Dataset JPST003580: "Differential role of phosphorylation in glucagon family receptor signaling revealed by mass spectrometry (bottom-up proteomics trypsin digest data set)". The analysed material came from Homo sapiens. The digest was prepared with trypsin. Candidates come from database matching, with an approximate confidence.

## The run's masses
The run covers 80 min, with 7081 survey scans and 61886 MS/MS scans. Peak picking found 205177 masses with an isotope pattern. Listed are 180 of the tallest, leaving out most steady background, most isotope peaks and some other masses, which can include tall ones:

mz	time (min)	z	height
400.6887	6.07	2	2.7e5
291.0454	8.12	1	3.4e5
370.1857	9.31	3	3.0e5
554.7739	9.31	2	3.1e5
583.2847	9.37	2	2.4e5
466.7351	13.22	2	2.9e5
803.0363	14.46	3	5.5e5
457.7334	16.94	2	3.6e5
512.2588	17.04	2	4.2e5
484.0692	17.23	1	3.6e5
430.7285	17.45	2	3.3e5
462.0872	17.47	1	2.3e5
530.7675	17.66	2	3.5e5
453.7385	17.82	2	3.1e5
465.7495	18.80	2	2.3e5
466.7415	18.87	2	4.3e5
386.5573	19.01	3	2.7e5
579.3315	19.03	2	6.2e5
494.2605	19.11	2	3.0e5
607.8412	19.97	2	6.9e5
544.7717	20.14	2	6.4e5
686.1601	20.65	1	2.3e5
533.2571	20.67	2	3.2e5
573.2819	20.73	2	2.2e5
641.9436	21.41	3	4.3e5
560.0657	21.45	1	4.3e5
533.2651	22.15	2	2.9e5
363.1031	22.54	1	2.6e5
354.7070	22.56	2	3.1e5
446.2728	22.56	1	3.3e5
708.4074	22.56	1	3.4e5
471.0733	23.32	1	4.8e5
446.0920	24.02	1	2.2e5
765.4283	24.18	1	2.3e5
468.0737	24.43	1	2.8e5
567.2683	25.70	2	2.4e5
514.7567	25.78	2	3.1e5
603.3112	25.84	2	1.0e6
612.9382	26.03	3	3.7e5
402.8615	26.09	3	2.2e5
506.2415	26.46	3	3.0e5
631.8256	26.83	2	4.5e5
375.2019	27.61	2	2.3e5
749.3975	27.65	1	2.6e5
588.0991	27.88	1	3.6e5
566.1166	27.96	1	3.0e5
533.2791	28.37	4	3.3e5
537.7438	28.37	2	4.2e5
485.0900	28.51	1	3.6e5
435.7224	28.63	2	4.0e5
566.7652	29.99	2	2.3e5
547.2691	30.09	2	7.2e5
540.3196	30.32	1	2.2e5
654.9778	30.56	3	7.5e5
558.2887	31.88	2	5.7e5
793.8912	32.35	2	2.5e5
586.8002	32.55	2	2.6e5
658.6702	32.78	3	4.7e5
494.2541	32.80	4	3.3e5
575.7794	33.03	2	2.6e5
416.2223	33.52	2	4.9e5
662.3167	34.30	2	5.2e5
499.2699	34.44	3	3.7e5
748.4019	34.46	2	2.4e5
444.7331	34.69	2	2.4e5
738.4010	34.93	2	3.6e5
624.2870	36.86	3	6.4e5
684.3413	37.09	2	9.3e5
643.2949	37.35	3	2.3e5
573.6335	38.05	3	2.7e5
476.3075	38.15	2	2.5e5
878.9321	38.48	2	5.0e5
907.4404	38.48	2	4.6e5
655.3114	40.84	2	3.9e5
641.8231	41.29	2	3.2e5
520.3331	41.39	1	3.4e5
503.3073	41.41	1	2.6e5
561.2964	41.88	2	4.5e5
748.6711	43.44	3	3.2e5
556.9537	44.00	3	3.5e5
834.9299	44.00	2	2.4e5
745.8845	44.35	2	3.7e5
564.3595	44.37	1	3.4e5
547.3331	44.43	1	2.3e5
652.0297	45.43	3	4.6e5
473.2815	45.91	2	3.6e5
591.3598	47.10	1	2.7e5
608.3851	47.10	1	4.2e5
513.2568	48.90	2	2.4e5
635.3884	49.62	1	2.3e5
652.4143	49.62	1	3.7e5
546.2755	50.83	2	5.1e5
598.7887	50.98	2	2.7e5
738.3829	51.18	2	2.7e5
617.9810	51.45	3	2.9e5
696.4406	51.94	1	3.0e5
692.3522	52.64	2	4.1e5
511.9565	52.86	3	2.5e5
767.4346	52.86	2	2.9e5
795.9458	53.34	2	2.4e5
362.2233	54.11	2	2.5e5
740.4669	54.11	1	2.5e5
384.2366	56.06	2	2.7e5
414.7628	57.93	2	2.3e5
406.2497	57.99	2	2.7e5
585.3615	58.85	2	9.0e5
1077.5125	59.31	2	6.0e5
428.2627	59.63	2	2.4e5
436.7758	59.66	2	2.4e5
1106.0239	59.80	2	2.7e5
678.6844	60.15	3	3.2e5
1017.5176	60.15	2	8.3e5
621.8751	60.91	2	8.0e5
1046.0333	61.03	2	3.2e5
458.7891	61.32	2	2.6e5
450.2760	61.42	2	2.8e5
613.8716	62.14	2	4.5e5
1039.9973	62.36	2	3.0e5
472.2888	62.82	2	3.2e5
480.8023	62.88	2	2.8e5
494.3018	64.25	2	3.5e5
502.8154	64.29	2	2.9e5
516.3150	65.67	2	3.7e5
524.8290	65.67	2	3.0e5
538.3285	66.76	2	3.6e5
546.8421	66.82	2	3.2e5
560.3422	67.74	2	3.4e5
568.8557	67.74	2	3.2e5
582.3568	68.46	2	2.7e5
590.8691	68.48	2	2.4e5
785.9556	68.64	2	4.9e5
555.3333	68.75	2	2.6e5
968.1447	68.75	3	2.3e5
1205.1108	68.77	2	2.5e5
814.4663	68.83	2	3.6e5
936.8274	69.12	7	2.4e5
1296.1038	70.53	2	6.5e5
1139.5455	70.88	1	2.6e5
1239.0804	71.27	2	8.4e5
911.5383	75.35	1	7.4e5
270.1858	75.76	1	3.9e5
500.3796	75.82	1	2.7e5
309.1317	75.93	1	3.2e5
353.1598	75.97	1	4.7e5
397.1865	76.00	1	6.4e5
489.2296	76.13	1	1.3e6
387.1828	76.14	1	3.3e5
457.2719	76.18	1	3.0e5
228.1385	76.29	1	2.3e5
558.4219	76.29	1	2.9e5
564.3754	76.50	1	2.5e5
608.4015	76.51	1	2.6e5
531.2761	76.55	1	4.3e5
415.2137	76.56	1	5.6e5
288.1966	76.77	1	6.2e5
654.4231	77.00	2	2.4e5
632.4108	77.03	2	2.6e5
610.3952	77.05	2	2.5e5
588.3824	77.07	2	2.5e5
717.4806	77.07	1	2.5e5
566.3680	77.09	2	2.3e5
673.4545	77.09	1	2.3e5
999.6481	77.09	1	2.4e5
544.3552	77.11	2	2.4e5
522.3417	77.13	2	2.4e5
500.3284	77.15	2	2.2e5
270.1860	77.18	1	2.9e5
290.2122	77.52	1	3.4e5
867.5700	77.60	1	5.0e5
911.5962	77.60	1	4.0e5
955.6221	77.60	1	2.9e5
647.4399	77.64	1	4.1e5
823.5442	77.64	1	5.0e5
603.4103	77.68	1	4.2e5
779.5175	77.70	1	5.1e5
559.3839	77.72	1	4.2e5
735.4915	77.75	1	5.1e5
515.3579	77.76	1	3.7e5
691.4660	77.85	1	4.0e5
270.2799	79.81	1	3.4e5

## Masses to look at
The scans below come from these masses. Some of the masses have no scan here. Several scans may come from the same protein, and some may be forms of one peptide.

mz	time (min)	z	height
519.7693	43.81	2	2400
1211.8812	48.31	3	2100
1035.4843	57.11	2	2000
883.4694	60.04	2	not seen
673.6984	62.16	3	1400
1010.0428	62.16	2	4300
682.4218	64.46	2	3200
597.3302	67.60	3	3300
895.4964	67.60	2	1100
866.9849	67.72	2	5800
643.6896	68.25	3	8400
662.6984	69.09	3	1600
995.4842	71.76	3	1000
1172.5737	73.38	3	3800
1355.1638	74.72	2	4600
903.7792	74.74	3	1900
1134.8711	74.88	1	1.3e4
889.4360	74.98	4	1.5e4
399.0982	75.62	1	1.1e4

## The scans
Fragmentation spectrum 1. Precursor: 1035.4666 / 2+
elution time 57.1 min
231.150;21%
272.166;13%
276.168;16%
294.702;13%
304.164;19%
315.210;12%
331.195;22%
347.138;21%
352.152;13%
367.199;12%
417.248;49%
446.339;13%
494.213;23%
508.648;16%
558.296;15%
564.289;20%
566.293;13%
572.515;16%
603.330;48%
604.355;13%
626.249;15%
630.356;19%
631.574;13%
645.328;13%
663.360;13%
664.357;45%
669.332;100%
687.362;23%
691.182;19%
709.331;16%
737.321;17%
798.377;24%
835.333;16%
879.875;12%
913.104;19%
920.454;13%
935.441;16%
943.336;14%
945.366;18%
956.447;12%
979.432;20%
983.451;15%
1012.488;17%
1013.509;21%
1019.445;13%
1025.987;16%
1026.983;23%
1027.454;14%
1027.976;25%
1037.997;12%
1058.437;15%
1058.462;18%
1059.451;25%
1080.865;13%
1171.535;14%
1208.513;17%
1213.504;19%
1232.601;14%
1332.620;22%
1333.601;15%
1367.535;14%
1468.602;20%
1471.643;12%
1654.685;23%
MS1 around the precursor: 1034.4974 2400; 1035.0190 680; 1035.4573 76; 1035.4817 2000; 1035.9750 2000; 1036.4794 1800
Assignments: y6 (669.332), y7 +E (798.377), y9 +LT (1012.488), y16++ (956.447), b3 +(+57.02)-TMG (347.138), b4 +F (494.213), b7 +C(+57.02)YQ (945.366), b8 +I (1058.437), b9 +L (1171.535)
ID: (+57.02)-TMGFC(+57.02)YQILTEPNADPR [0.90]

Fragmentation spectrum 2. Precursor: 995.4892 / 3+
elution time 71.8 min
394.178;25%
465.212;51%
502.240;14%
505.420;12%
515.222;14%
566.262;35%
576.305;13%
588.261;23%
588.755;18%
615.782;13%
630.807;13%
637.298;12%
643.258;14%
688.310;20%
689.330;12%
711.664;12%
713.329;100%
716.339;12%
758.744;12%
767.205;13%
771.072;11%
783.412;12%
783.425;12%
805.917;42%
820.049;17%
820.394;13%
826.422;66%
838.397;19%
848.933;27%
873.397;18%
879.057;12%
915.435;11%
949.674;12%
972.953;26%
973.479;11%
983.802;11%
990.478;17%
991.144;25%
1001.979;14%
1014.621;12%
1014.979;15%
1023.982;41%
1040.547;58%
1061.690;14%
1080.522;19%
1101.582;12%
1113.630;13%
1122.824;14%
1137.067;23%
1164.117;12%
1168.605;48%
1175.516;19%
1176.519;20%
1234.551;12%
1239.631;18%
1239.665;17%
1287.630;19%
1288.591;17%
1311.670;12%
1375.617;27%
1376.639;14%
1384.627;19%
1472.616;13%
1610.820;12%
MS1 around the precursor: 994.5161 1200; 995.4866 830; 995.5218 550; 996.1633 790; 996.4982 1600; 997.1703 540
Assignments: y3 +C(+57.02)SK (394.178), y4 +A (465.212), y5 +T (566.262), y6 +F (713.329), y7 +L (826.422), y9 +TL (1040.547), y10 +Q (1168.605), y11 +A (1239.631), y16++ (848.933), b5 (637.298), b9 (1175.516), b9++ (588.261), b10 +I (1288.591), b11 +S (1375.617), b11++ (688.310), b15++ (873.397), b17++ +AQ (972.953), b18-NH3++ (1014.979), b23-NH3++ (1287.630), b9 13C (1176.519)
ID: M(+15.99)KFDVFEDFISPTTAAQTLLFTAC(+57.02)SK [0.90]

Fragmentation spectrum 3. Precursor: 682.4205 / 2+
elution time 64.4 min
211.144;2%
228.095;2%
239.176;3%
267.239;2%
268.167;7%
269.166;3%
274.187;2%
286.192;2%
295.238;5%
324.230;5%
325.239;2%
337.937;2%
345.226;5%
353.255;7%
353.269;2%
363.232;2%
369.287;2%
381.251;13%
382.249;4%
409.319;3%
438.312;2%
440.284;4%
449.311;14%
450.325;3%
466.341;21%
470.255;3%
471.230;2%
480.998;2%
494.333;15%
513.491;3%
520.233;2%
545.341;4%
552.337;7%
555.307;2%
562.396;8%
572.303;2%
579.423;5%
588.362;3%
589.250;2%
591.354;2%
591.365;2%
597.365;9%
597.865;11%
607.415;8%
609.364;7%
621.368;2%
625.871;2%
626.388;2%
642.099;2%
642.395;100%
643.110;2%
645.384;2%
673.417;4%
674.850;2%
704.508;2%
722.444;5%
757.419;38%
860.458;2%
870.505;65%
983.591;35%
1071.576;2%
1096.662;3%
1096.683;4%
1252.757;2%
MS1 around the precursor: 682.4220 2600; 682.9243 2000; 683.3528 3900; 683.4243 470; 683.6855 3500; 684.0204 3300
Assignments: y2 +VR (274.187), y3 +A (345.226), y5 +SL (545.341), y6 +P (642.395), y7 +D (757.419), y8 +L (870.505), y9 +L (983.591), y10 +L (1096.662), y11++ +P (597.365), y12++ +G (625.871), b3 +LGP (268.167), b4 +L (381.251), b5 +L (494.333), b6 +L (607.415), b7 +D (722.444), y11-H2O++ (588.362), a4 (353.255), a5 (466.341), a6 (579.423), parent-H2O++ (673.417), internal PL (211.144), internal PLL (324.230), internal PLLLD (552.337), y11++ 13C (597.865)
ID: LGPLLLDPSLAVR [0.99]

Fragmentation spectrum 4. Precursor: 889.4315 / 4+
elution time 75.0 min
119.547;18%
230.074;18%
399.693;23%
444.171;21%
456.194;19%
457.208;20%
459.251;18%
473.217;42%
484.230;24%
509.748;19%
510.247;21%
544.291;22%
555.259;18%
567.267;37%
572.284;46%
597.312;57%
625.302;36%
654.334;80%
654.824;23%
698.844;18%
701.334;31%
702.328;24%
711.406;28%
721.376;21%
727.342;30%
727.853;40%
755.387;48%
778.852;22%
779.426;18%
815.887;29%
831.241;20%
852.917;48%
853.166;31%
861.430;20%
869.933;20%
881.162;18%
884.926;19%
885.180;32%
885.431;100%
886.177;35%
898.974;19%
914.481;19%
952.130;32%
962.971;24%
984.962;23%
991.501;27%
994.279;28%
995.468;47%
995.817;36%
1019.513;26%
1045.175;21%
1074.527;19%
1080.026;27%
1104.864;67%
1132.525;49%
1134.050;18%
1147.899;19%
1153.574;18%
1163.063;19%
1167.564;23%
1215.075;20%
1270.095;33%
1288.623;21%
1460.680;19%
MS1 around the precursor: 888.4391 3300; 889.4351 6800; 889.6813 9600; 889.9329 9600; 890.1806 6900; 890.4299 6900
Assignments: y3 +H(+57.02)DR (484.230), y4 +L (597.312), y5 +G (654.334), y7 +FL (914.481), y8 +C(+57.02) (1074.527), y10 +VD (1288.623), y11++ +D (702.328), y13++ +LN (815.887), y17++ (1080.026), y18++ +F (1153.574), y23+++ (952.130), b4 (473.217), b5 +V (572.284), b6 +E (701.334), b11++ (625.302), b12++ +F (698.844), b13++ +I (755.387), b15++ +TQ (869.933), b16++ +W (962.971), b17++ +L (1019.513), b19++ +ND (1134.050), y20-H2O++ (1270.095), b4-NH3 (456.194), b5-NH3 (555.259), b15-NH3++ (861.430), a5 (544.291), parent-H2O++++ (884.926), parent-NH3++++ (885.180), internal NDVD (444.171), internal NNVE (457.208), parent-NH3++++ 13C (885.431)
ID: FPNNVEPVTNHFITQWLNDVDC(+57.02)FLGLH(+57.02)DR [0.60]; or FPNNVEPVTNHFITQWLNDVDC(+57.02)FLGLHD(+57.02)R [0.15]
The peaks do not settle the modification site.

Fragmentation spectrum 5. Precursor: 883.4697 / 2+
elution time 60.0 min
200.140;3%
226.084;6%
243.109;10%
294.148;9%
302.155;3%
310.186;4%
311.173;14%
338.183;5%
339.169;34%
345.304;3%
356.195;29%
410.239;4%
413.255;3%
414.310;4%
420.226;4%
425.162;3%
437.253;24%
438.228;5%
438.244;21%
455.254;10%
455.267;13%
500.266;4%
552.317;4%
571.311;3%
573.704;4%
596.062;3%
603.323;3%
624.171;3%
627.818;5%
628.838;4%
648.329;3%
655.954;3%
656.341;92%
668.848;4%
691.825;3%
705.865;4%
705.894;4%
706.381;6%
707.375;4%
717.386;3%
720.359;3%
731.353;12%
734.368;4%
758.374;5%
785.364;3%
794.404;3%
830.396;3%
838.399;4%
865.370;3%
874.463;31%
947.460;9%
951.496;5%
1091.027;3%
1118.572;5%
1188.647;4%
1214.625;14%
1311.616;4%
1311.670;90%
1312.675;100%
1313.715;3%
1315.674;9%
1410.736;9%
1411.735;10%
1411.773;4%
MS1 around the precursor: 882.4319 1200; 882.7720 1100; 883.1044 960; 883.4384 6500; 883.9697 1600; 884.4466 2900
Assignments: y4 (603.323), y7 +TEN (947.460), y10 +PGL (1214.625), y11 +P (1311.670), y11++ (656.341), y12 +V (1410.736), y12++ (705.865), b2 +(+57.02)-QG (243.109), b3 +I (356.195), b4 +V (455.267), b5 +P (552.317), b7 +PG (706.381), b2-NH3 (226.084), b3-H2O (338.183), b3-NH3 (339.169), b4-H2O (437.253), b4-NH3 (438.228), parent-H2O++ (874.463), y11 13C (1312.675), y12 13C (1411.735)
ID: (+57.02)-QGIVPPGLTENELWR [0.40]

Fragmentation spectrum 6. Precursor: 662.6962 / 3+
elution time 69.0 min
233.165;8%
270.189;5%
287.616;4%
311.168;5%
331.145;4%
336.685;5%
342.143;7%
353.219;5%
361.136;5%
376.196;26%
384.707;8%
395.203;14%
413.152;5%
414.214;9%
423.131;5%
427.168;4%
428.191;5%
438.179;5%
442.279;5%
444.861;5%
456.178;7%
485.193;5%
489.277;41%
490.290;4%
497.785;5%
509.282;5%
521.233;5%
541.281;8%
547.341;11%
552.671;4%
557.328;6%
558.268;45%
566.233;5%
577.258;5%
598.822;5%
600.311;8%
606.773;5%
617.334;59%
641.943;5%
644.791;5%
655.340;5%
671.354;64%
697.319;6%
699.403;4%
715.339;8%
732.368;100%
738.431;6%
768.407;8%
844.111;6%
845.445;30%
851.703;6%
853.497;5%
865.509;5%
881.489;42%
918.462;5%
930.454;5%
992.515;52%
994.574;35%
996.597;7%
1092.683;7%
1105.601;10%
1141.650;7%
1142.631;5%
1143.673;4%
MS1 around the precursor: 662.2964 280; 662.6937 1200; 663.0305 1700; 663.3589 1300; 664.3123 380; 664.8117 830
Assignments: y3 +SNR (376.196), y4 +L (489.277), y5 +Q (617.334), y6 +D (732.368), y7 +I (845.445), y8 +F (992.515), y9 +L (1105.601), b3 +(+57.02)-TVH (395.203), b4 +Y (558.268), b5 +L (671.354), b6 +P (768.407), b6++ (384.707), b7 +I (881.489), b8 +L (994.574), b8++ (497.785), b9 +F (1141.650), y5-NH3 (600.311), y6-NH3 (715.339), y7-H2O++ (414.214), a7 (853.497)
ID: (+57.02)-TVHYLPILFIDQLSNR [0.35]; or TVH(+57.02)YLPILFIDQLSNR [0.30]
The peaks do not settle the modification site.

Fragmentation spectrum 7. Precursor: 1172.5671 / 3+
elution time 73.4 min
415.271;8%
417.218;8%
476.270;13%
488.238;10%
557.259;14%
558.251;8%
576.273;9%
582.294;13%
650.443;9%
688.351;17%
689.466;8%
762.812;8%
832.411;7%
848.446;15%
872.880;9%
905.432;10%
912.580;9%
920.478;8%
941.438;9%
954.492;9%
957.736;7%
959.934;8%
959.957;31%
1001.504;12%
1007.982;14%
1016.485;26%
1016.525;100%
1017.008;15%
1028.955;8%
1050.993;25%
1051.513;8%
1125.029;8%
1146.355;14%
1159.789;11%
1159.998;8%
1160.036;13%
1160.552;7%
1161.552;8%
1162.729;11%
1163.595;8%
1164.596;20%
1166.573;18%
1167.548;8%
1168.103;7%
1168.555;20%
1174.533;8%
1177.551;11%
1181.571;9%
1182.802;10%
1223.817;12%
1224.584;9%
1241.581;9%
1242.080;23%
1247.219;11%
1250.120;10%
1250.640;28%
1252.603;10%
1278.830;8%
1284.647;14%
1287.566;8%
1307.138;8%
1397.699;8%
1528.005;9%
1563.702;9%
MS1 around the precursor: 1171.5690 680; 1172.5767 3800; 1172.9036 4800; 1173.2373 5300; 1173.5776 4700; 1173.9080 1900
Assignments: y4 (476.270), y8 (848.446), y10 +PA (1016.525), y11 +F (1163.595), y11++ (582.294), y12 +S (1250.640), y13 +F (1397.699), b5 (488.238), b7 +SI (688.351), b14 (1563.702), b6-H2O (557.259), parent-H2O+++ (1166.573)
ID: LSGTESISENDPFWNQLLSFSFPAPTSSSELK [0.90]

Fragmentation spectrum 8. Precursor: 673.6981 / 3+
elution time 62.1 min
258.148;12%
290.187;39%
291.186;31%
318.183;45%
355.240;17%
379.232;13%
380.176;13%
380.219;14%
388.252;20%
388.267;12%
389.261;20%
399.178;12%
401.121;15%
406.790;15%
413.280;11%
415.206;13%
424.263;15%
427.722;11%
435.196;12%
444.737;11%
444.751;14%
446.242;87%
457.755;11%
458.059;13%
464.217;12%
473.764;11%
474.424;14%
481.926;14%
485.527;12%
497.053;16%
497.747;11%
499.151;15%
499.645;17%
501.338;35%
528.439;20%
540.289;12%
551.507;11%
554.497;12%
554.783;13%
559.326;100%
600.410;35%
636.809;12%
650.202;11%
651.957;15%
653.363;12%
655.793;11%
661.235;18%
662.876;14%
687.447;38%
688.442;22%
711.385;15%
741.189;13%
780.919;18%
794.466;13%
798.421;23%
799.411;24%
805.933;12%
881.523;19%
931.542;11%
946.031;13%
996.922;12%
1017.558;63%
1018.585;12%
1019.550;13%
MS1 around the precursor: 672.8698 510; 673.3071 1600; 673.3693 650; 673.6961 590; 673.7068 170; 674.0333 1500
Assignments: y3 +IQK (388.252), y4 +L (501.338), y5 +V (600.410), y6 +S (687.447), y9 +SDQ (1017.558), b2 +(+57.02)-FI (318.183), b3 +Q (446.242), b4 +L (559.326), y2-NH3 (258.148), a2 (290.187), internal SVLI (413.280)
ID: (+57.02)-FIQLLSDQSDQSVLIQK [0.75]

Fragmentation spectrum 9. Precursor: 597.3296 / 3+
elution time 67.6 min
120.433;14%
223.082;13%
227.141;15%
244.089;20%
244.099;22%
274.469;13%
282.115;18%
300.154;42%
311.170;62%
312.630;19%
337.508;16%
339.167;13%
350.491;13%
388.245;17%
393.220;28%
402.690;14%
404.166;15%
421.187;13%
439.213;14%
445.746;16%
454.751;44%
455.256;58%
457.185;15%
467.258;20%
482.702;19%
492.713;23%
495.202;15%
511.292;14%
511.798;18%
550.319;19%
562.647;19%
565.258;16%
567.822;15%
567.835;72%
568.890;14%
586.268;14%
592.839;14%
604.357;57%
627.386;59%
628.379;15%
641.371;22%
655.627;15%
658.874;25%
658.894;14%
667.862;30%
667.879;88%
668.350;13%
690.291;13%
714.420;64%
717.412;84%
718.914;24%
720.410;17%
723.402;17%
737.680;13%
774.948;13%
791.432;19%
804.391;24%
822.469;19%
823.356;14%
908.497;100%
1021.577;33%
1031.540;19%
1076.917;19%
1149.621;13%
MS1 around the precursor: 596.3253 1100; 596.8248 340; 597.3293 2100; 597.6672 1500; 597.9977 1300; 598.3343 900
Assignments: y5 (627.386), y6 +S (714.420), y7 +H(+57.02) (908.497), y7++ (454.751), y8 +I (1021.577), y8++ (511.292), y9++ +I (567.835), y11++ +EA (667.879), y12++ +V (717.412), b2 +EN (244.089), y7-H2O++ (445.746), y11-H2O++ (658.874), y14-NH3++ (822.469), b3-H2O (339.167), b4-NH3 (439.213), internal VEA (300.154), y8++ 13C (511.798)
ID: ENIVEAIIH(+57.02)SPELIR [0.90]

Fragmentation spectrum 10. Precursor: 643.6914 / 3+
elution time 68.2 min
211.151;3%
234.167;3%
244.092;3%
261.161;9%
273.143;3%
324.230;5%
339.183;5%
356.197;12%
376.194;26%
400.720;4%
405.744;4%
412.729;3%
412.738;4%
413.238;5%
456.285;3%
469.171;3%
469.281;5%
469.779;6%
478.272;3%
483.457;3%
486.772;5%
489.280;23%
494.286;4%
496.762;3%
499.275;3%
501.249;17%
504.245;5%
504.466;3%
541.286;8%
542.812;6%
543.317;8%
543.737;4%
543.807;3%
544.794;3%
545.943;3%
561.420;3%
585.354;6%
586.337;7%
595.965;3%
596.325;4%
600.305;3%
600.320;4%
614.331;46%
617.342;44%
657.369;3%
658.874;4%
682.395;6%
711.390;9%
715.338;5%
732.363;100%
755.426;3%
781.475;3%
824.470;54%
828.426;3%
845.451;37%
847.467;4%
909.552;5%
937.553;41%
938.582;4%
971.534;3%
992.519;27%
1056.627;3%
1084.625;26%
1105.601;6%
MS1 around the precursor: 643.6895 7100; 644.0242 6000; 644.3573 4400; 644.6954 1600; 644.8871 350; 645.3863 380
Assignments: y3 +SNR (376.194), y4 +L (489.280), y5 +Q (617.342), y6 +D (732.363), y7 +I (845.451), y8 +F (992.519), y8++ (496.762), y9 +L (1105.601), b4 (501.249), b5 +L (614.331), b6 +P (711.390), b6++ (356.197), b7 +I (824.470), b7++ (412.738), b8 +L (937.553), b8++ (469.281), b9 +F (1084.625), b9++ (542.812), y5-NH3 (600.305), y6-NH3 (715.338), y7-NH3 (828.426), y9-NH3++ (544.794), b5-H2O (596.325), a5 (586.337), a9 (1056.627), internal DQ (244.092), internal LF (261.161), internal LPI (324.230), internal FIDQ (504.245), b8++ 13C (469.779), b9++ 13C (543.317)
ID: TVHYLPILFIDQLSNR [0.99]

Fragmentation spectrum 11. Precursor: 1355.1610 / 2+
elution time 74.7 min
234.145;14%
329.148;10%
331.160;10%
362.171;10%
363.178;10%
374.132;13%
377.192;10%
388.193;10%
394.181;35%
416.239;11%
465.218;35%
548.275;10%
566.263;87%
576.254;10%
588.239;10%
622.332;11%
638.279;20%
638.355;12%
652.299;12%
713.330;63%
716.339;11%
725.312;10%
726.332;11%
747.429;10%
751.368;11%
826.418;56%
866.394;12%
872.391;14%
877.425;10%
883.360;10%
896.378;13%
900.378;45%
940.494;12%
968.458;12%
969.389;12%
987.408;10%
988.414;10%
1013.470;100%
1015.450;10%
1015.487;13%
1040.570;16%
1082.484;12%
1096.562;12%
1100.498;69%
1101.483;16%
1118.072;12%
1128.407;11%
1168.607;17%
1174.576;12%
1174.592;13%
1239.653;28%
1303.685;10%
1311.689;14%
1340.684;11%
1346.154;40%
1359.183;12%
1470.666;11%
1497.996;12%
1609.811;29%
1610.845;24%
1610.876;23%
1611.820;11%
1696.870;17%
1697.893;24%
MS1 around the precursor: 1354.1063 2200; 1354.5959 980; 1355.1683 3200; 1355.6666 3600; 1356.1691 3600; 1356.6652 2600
Compared with scan 2, the neutral mass is about 275.14 Da lighter. Recurring here: that scan's y3, y4, y5, y6, y7, y10 and y11. Moved by the same mass: that scan's b9 to 900.378 (b7 here), b10 to 1013.470 (b8 here), b11 to 1100.498 (b9 here).
Assignments: y2 +SK (234.145), y3 +C(+57.02) (394.181), y4 +A (465.218), y5 +T (566.263), y6 +F (713.330), y7 +L (826.418), y10 +QTL (1168.607), y11 +A (1239.653), y15 (1609.811), y16 +S (1696.870), y21++ (1174.576), b3 +FDV (362.171), b5 +FE (638.279), b7 +DF (900.378), b8 +I (1013.470), b9 +S (1100.498), b13 (1470.666), b9-H2O (1082.484), a7 (872.391), parent-H2O++ (1346.154)
ID: FDVFEDFISPTTAAQTLLFTAC(+57.02)SK [0.99]

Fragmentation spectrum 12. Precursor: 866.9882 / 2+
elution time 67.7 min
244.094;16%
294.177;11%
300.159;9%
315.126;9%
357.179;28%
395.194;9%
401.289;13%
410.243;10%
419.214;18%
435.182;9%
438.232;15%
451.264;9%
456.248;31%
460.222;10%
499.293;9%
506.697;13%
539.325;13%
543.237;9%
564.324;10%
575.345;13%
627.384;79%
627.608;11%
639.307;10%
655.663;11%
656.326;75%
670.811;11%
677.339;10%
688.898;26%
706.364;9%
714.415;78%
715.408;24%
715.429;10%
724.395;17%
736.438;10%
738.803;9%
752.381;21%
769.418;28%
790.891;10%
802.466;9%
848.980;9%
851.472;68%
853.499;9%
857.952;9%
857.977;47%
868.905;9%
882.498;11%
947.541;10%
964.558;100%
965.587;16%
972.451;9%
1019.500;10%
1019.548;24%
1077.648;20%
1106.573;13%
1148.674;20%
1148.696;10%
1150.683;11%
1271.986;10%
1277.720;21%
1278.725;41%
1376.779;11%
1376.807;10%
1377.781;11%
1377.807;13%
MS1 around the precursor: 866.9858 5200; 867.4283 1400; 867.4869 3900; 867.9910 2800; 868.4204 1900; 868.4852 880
Relative to scan 9, this peptide measures about 57.01 Da lighter. Shared peaks include scan 9's b2, y5 and y6. Shifted by that mass, divided by the ion's charge: that scan's y8 to 964.558, y9++ to 539.325, y12++ to 688.898.
Assignments: y3 +LIR (401.289), y5 +PE (627.384), y6 +S (714.415), y7 +H (851.472), y8 +I (964.558), y9 +I (1077.648), y9++ (539.325), y10 +A (1148.674), y11 +E (1277.720), y12 +V (1376.779), y12++ (688.898), y14++ +NI (802.466), b2 +EN (244.094), b3 +I (357.179), b4 +V (456.248), b6 +EA (656.326), b7 +I (769.418), b8 +I (882.498), b9 +H (1019.548), b10 +S (1106.573), y8-NH3 (947.541), y13-H2O++ (736.438), b4-H2O (438.232), b6-NH3 (639.307), b7-NH3 (752.381), parent-H2O++ (857.977), internal IIHS (451.264), y12 13C (1377.781)
ID: ENIVEAIIHSPELIR [0.99]

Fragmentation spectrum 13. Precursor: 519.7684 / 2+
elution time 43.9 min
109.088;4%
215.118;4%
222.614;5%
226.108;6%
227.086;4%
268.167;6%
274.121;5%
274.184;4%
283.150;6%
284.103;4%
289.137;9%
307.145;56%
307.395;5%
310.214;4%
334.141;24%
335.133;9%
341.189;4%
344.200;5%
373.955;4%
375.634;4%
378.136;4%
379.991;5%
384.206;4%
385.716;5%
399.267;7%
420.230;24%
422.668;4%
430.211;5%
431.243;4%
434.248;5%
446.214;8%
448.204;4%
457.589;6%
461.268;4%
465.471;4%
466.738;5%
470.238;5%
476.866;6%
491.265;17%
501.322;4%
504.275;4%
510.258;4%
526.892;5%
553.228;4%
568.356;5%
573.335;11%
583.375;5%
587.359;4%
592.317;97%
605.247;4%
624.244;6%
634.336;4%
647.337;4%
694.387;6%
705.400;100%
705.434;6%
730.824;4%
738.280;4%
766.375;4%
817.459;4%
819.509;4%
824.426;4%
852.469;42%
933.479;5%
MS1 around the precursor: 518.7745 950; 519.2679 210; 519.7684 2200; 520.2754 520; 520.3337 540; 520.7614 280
Assignments: y2 +C(+57.02)K (307.145), y3 +I (420.230), y4 +A (491.265), y5 +T (592.317), y6 +I (705.400), y7 +F (852.469), b3 +DAF (334.141), y2-H2O (289.137), y6-H2O++ (344.200), internal IC(+57.02) (274.121)
ID: DAFITAIC(+57.02)K [0.99]

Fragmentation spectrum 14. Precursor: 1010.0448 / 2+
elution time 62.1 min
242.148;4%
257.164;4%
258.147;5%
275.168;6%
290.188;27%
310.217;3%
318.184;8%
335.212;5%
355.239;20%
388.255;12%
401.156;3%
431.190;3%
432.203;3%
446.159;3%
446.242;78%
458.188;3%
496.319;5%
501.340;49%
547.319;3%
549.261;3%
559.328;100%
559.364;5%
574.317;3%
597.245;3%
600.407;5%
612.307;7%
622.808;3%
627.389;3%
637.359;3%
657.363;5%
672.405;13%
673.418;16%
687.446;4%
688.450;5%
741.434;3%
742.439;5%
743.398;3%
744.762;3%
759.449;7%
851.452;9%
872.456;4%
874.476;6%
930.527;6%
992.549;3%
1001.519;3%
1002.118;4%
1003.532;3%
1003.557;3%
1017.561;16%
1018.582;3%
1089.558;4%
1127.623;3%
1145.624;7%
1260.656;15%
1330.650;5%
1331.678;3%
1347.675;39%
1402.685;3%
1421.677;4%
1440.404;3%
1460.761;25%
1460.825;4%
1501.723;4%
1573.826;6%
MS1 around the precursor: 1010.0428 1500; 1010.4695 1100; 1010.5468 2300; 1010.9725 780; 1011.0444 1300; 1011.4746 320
Assignments: y2 +QK (275.168), y3 +I (388.255), y4 +L (501.340), y5 +V (600.407), y6 +S (687.446), y8 +DQ (930.527), y9 +S (1017.561), y10 +Q (1145.624), y11 +D (1260.656), y12 +S (1347.675), y13 +L (1460.761), y14 +L (1573.826), y15++ +Q (851.452), b2 +(+57.02)-FI (318.184), b3 +Q (446.242), b4 +L (559.328), b5 +L (672.405), b6 +S (759.449), b7 +D (874.476), b9 +QS (1089.558), y2-NH3 (258.147), y10-H2O (1127.623), y12-NH3 (1330.650), b6-H2O (741.434), b13-NH3 (1501.723), a2 (290.188), parent-NH3++ (1001.519), internal IQ (242.148)
ID: (+57.02)-FIQLLSDQSDQSVLIQK [0.75]

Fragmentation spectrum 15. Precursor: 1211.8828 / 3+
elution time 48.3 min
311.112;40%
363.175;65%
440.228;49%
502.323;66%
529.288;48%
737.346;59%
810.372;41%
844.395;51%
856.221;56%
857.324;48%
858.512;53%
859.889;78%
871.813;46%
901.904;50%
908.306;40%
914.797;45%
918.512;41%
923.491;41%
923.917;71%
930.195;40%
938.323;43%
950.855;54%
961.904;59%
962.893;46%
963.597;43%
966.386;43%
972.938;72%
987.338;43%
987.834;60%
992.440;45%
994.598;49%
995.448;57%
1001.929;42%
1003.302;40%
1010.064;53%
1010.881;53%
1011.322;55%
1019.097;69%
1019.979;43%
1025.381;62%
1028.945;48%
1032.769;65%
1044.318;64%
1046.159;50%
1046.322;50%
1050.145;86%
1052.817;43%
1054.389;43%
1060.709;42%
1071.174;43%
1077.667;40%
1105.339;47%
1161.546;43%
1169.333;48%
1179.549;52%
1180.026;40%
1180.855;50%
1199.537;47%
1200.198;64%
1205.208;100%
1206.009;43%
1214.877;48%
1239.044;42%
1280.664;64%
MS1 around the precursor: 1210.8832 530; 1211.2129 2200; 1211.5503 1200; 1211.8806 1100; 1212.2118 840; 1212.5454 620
Assignments: y4 (502.323), y18++ (901.904), y25++ (1179.549), b4 (529.288), b16++ (844.395), b19++ +AAN(+0.98) (972.938), b20-H2O++ (992.440), parent-H2O+++ (1205.208)
ID: RPQFSPTGDC(+57.02)QAEAAAAAN(+0.98)GTGGEEDDGPAAELLEK as its M+2 isotope [0.35]; or RPQFSPTGDC(+57.02)QAEAAAAANGTGGEEDDGPAAELLEK as its M+3 isotope [0.20]
Either deamidation, or the instrument picked a heavier isotope.

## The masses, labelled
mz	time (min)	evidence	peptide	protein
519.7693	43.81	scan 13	DAFITAIC(+57.02)K	MON2
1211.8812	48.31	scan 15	RPQFSPTGDC(+57.02)QAEAAAAAN(+0.98)GTGGEEDDGPAAELLEK as its M+2 isotope (only a guess)	HEATR3, if the peptide is right
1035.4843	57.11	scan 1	(+57.02)-TMGFC(+57.02)YQILTEPNADPR	IPO7
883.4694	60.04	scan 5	(+57.02)-QGIVPPGLTENELWR (only a guess)	SFXN1, if the peptide is right
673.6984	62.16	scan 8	(+57.02)-FIQLLSDQSDQSVLIQK (uncertain)	IPO7, if the peptide is right
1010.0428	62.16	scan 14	(+57.02)-FIQLLSDQSDQSVLIQK (uncertain)	IPO7, if the peptide is right
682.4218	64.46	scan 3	LGPLLLDPSLAVR	HEATR3
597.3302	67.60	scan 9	ENIVEAIIH(+57.02)SPELIR	IPO7
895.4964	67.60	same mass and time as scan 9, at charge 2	ENIVEAIIH(+57.02)SPELIR	IPO7
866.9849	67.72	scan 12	ENIVEAIIHSPELIR	IPO7
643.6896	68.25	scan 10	TVHYLPILFIDQLSNR	CLPTM1L
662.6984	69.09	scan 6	(+57.02)-TVHYLPILFIDQLSNR (only a guess)	CLPTM1L, if the peptide is right
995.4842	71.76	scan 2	M(+15.99)KFDVFEDFISPTTAAQTLLFTAC(+57.02)SK	IPO7
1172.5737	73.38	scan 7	LSGTESISENDPFWNQLLSFSFPAPTSSSELK	DYM
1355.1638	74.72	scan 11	FDVFEDFISPTTAAQTLLFTAC(+57.02)SK	IPO7
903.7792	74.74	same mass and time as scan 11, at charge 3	FDVFEDFISPTTAAQTLLFTAC(+57.02)SK	IPO7
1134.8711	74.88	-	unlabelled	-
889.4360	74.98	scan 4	FPNNVEPVTNHFITQWLNDVDC(+57.02)FLGLH(+57.02)DR (uncertain)	IPO7, if the peptide is right
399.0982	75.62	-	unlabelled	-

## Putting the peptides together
- Scans 1, 2, 9, 11 and 12: 4 peptides of Importin-7 (IPO7, O95373). These scans cover residues 93-107, 378-403 and 411-427 of its 1038 residues. Scans 4, 8 and 14 may belong here too.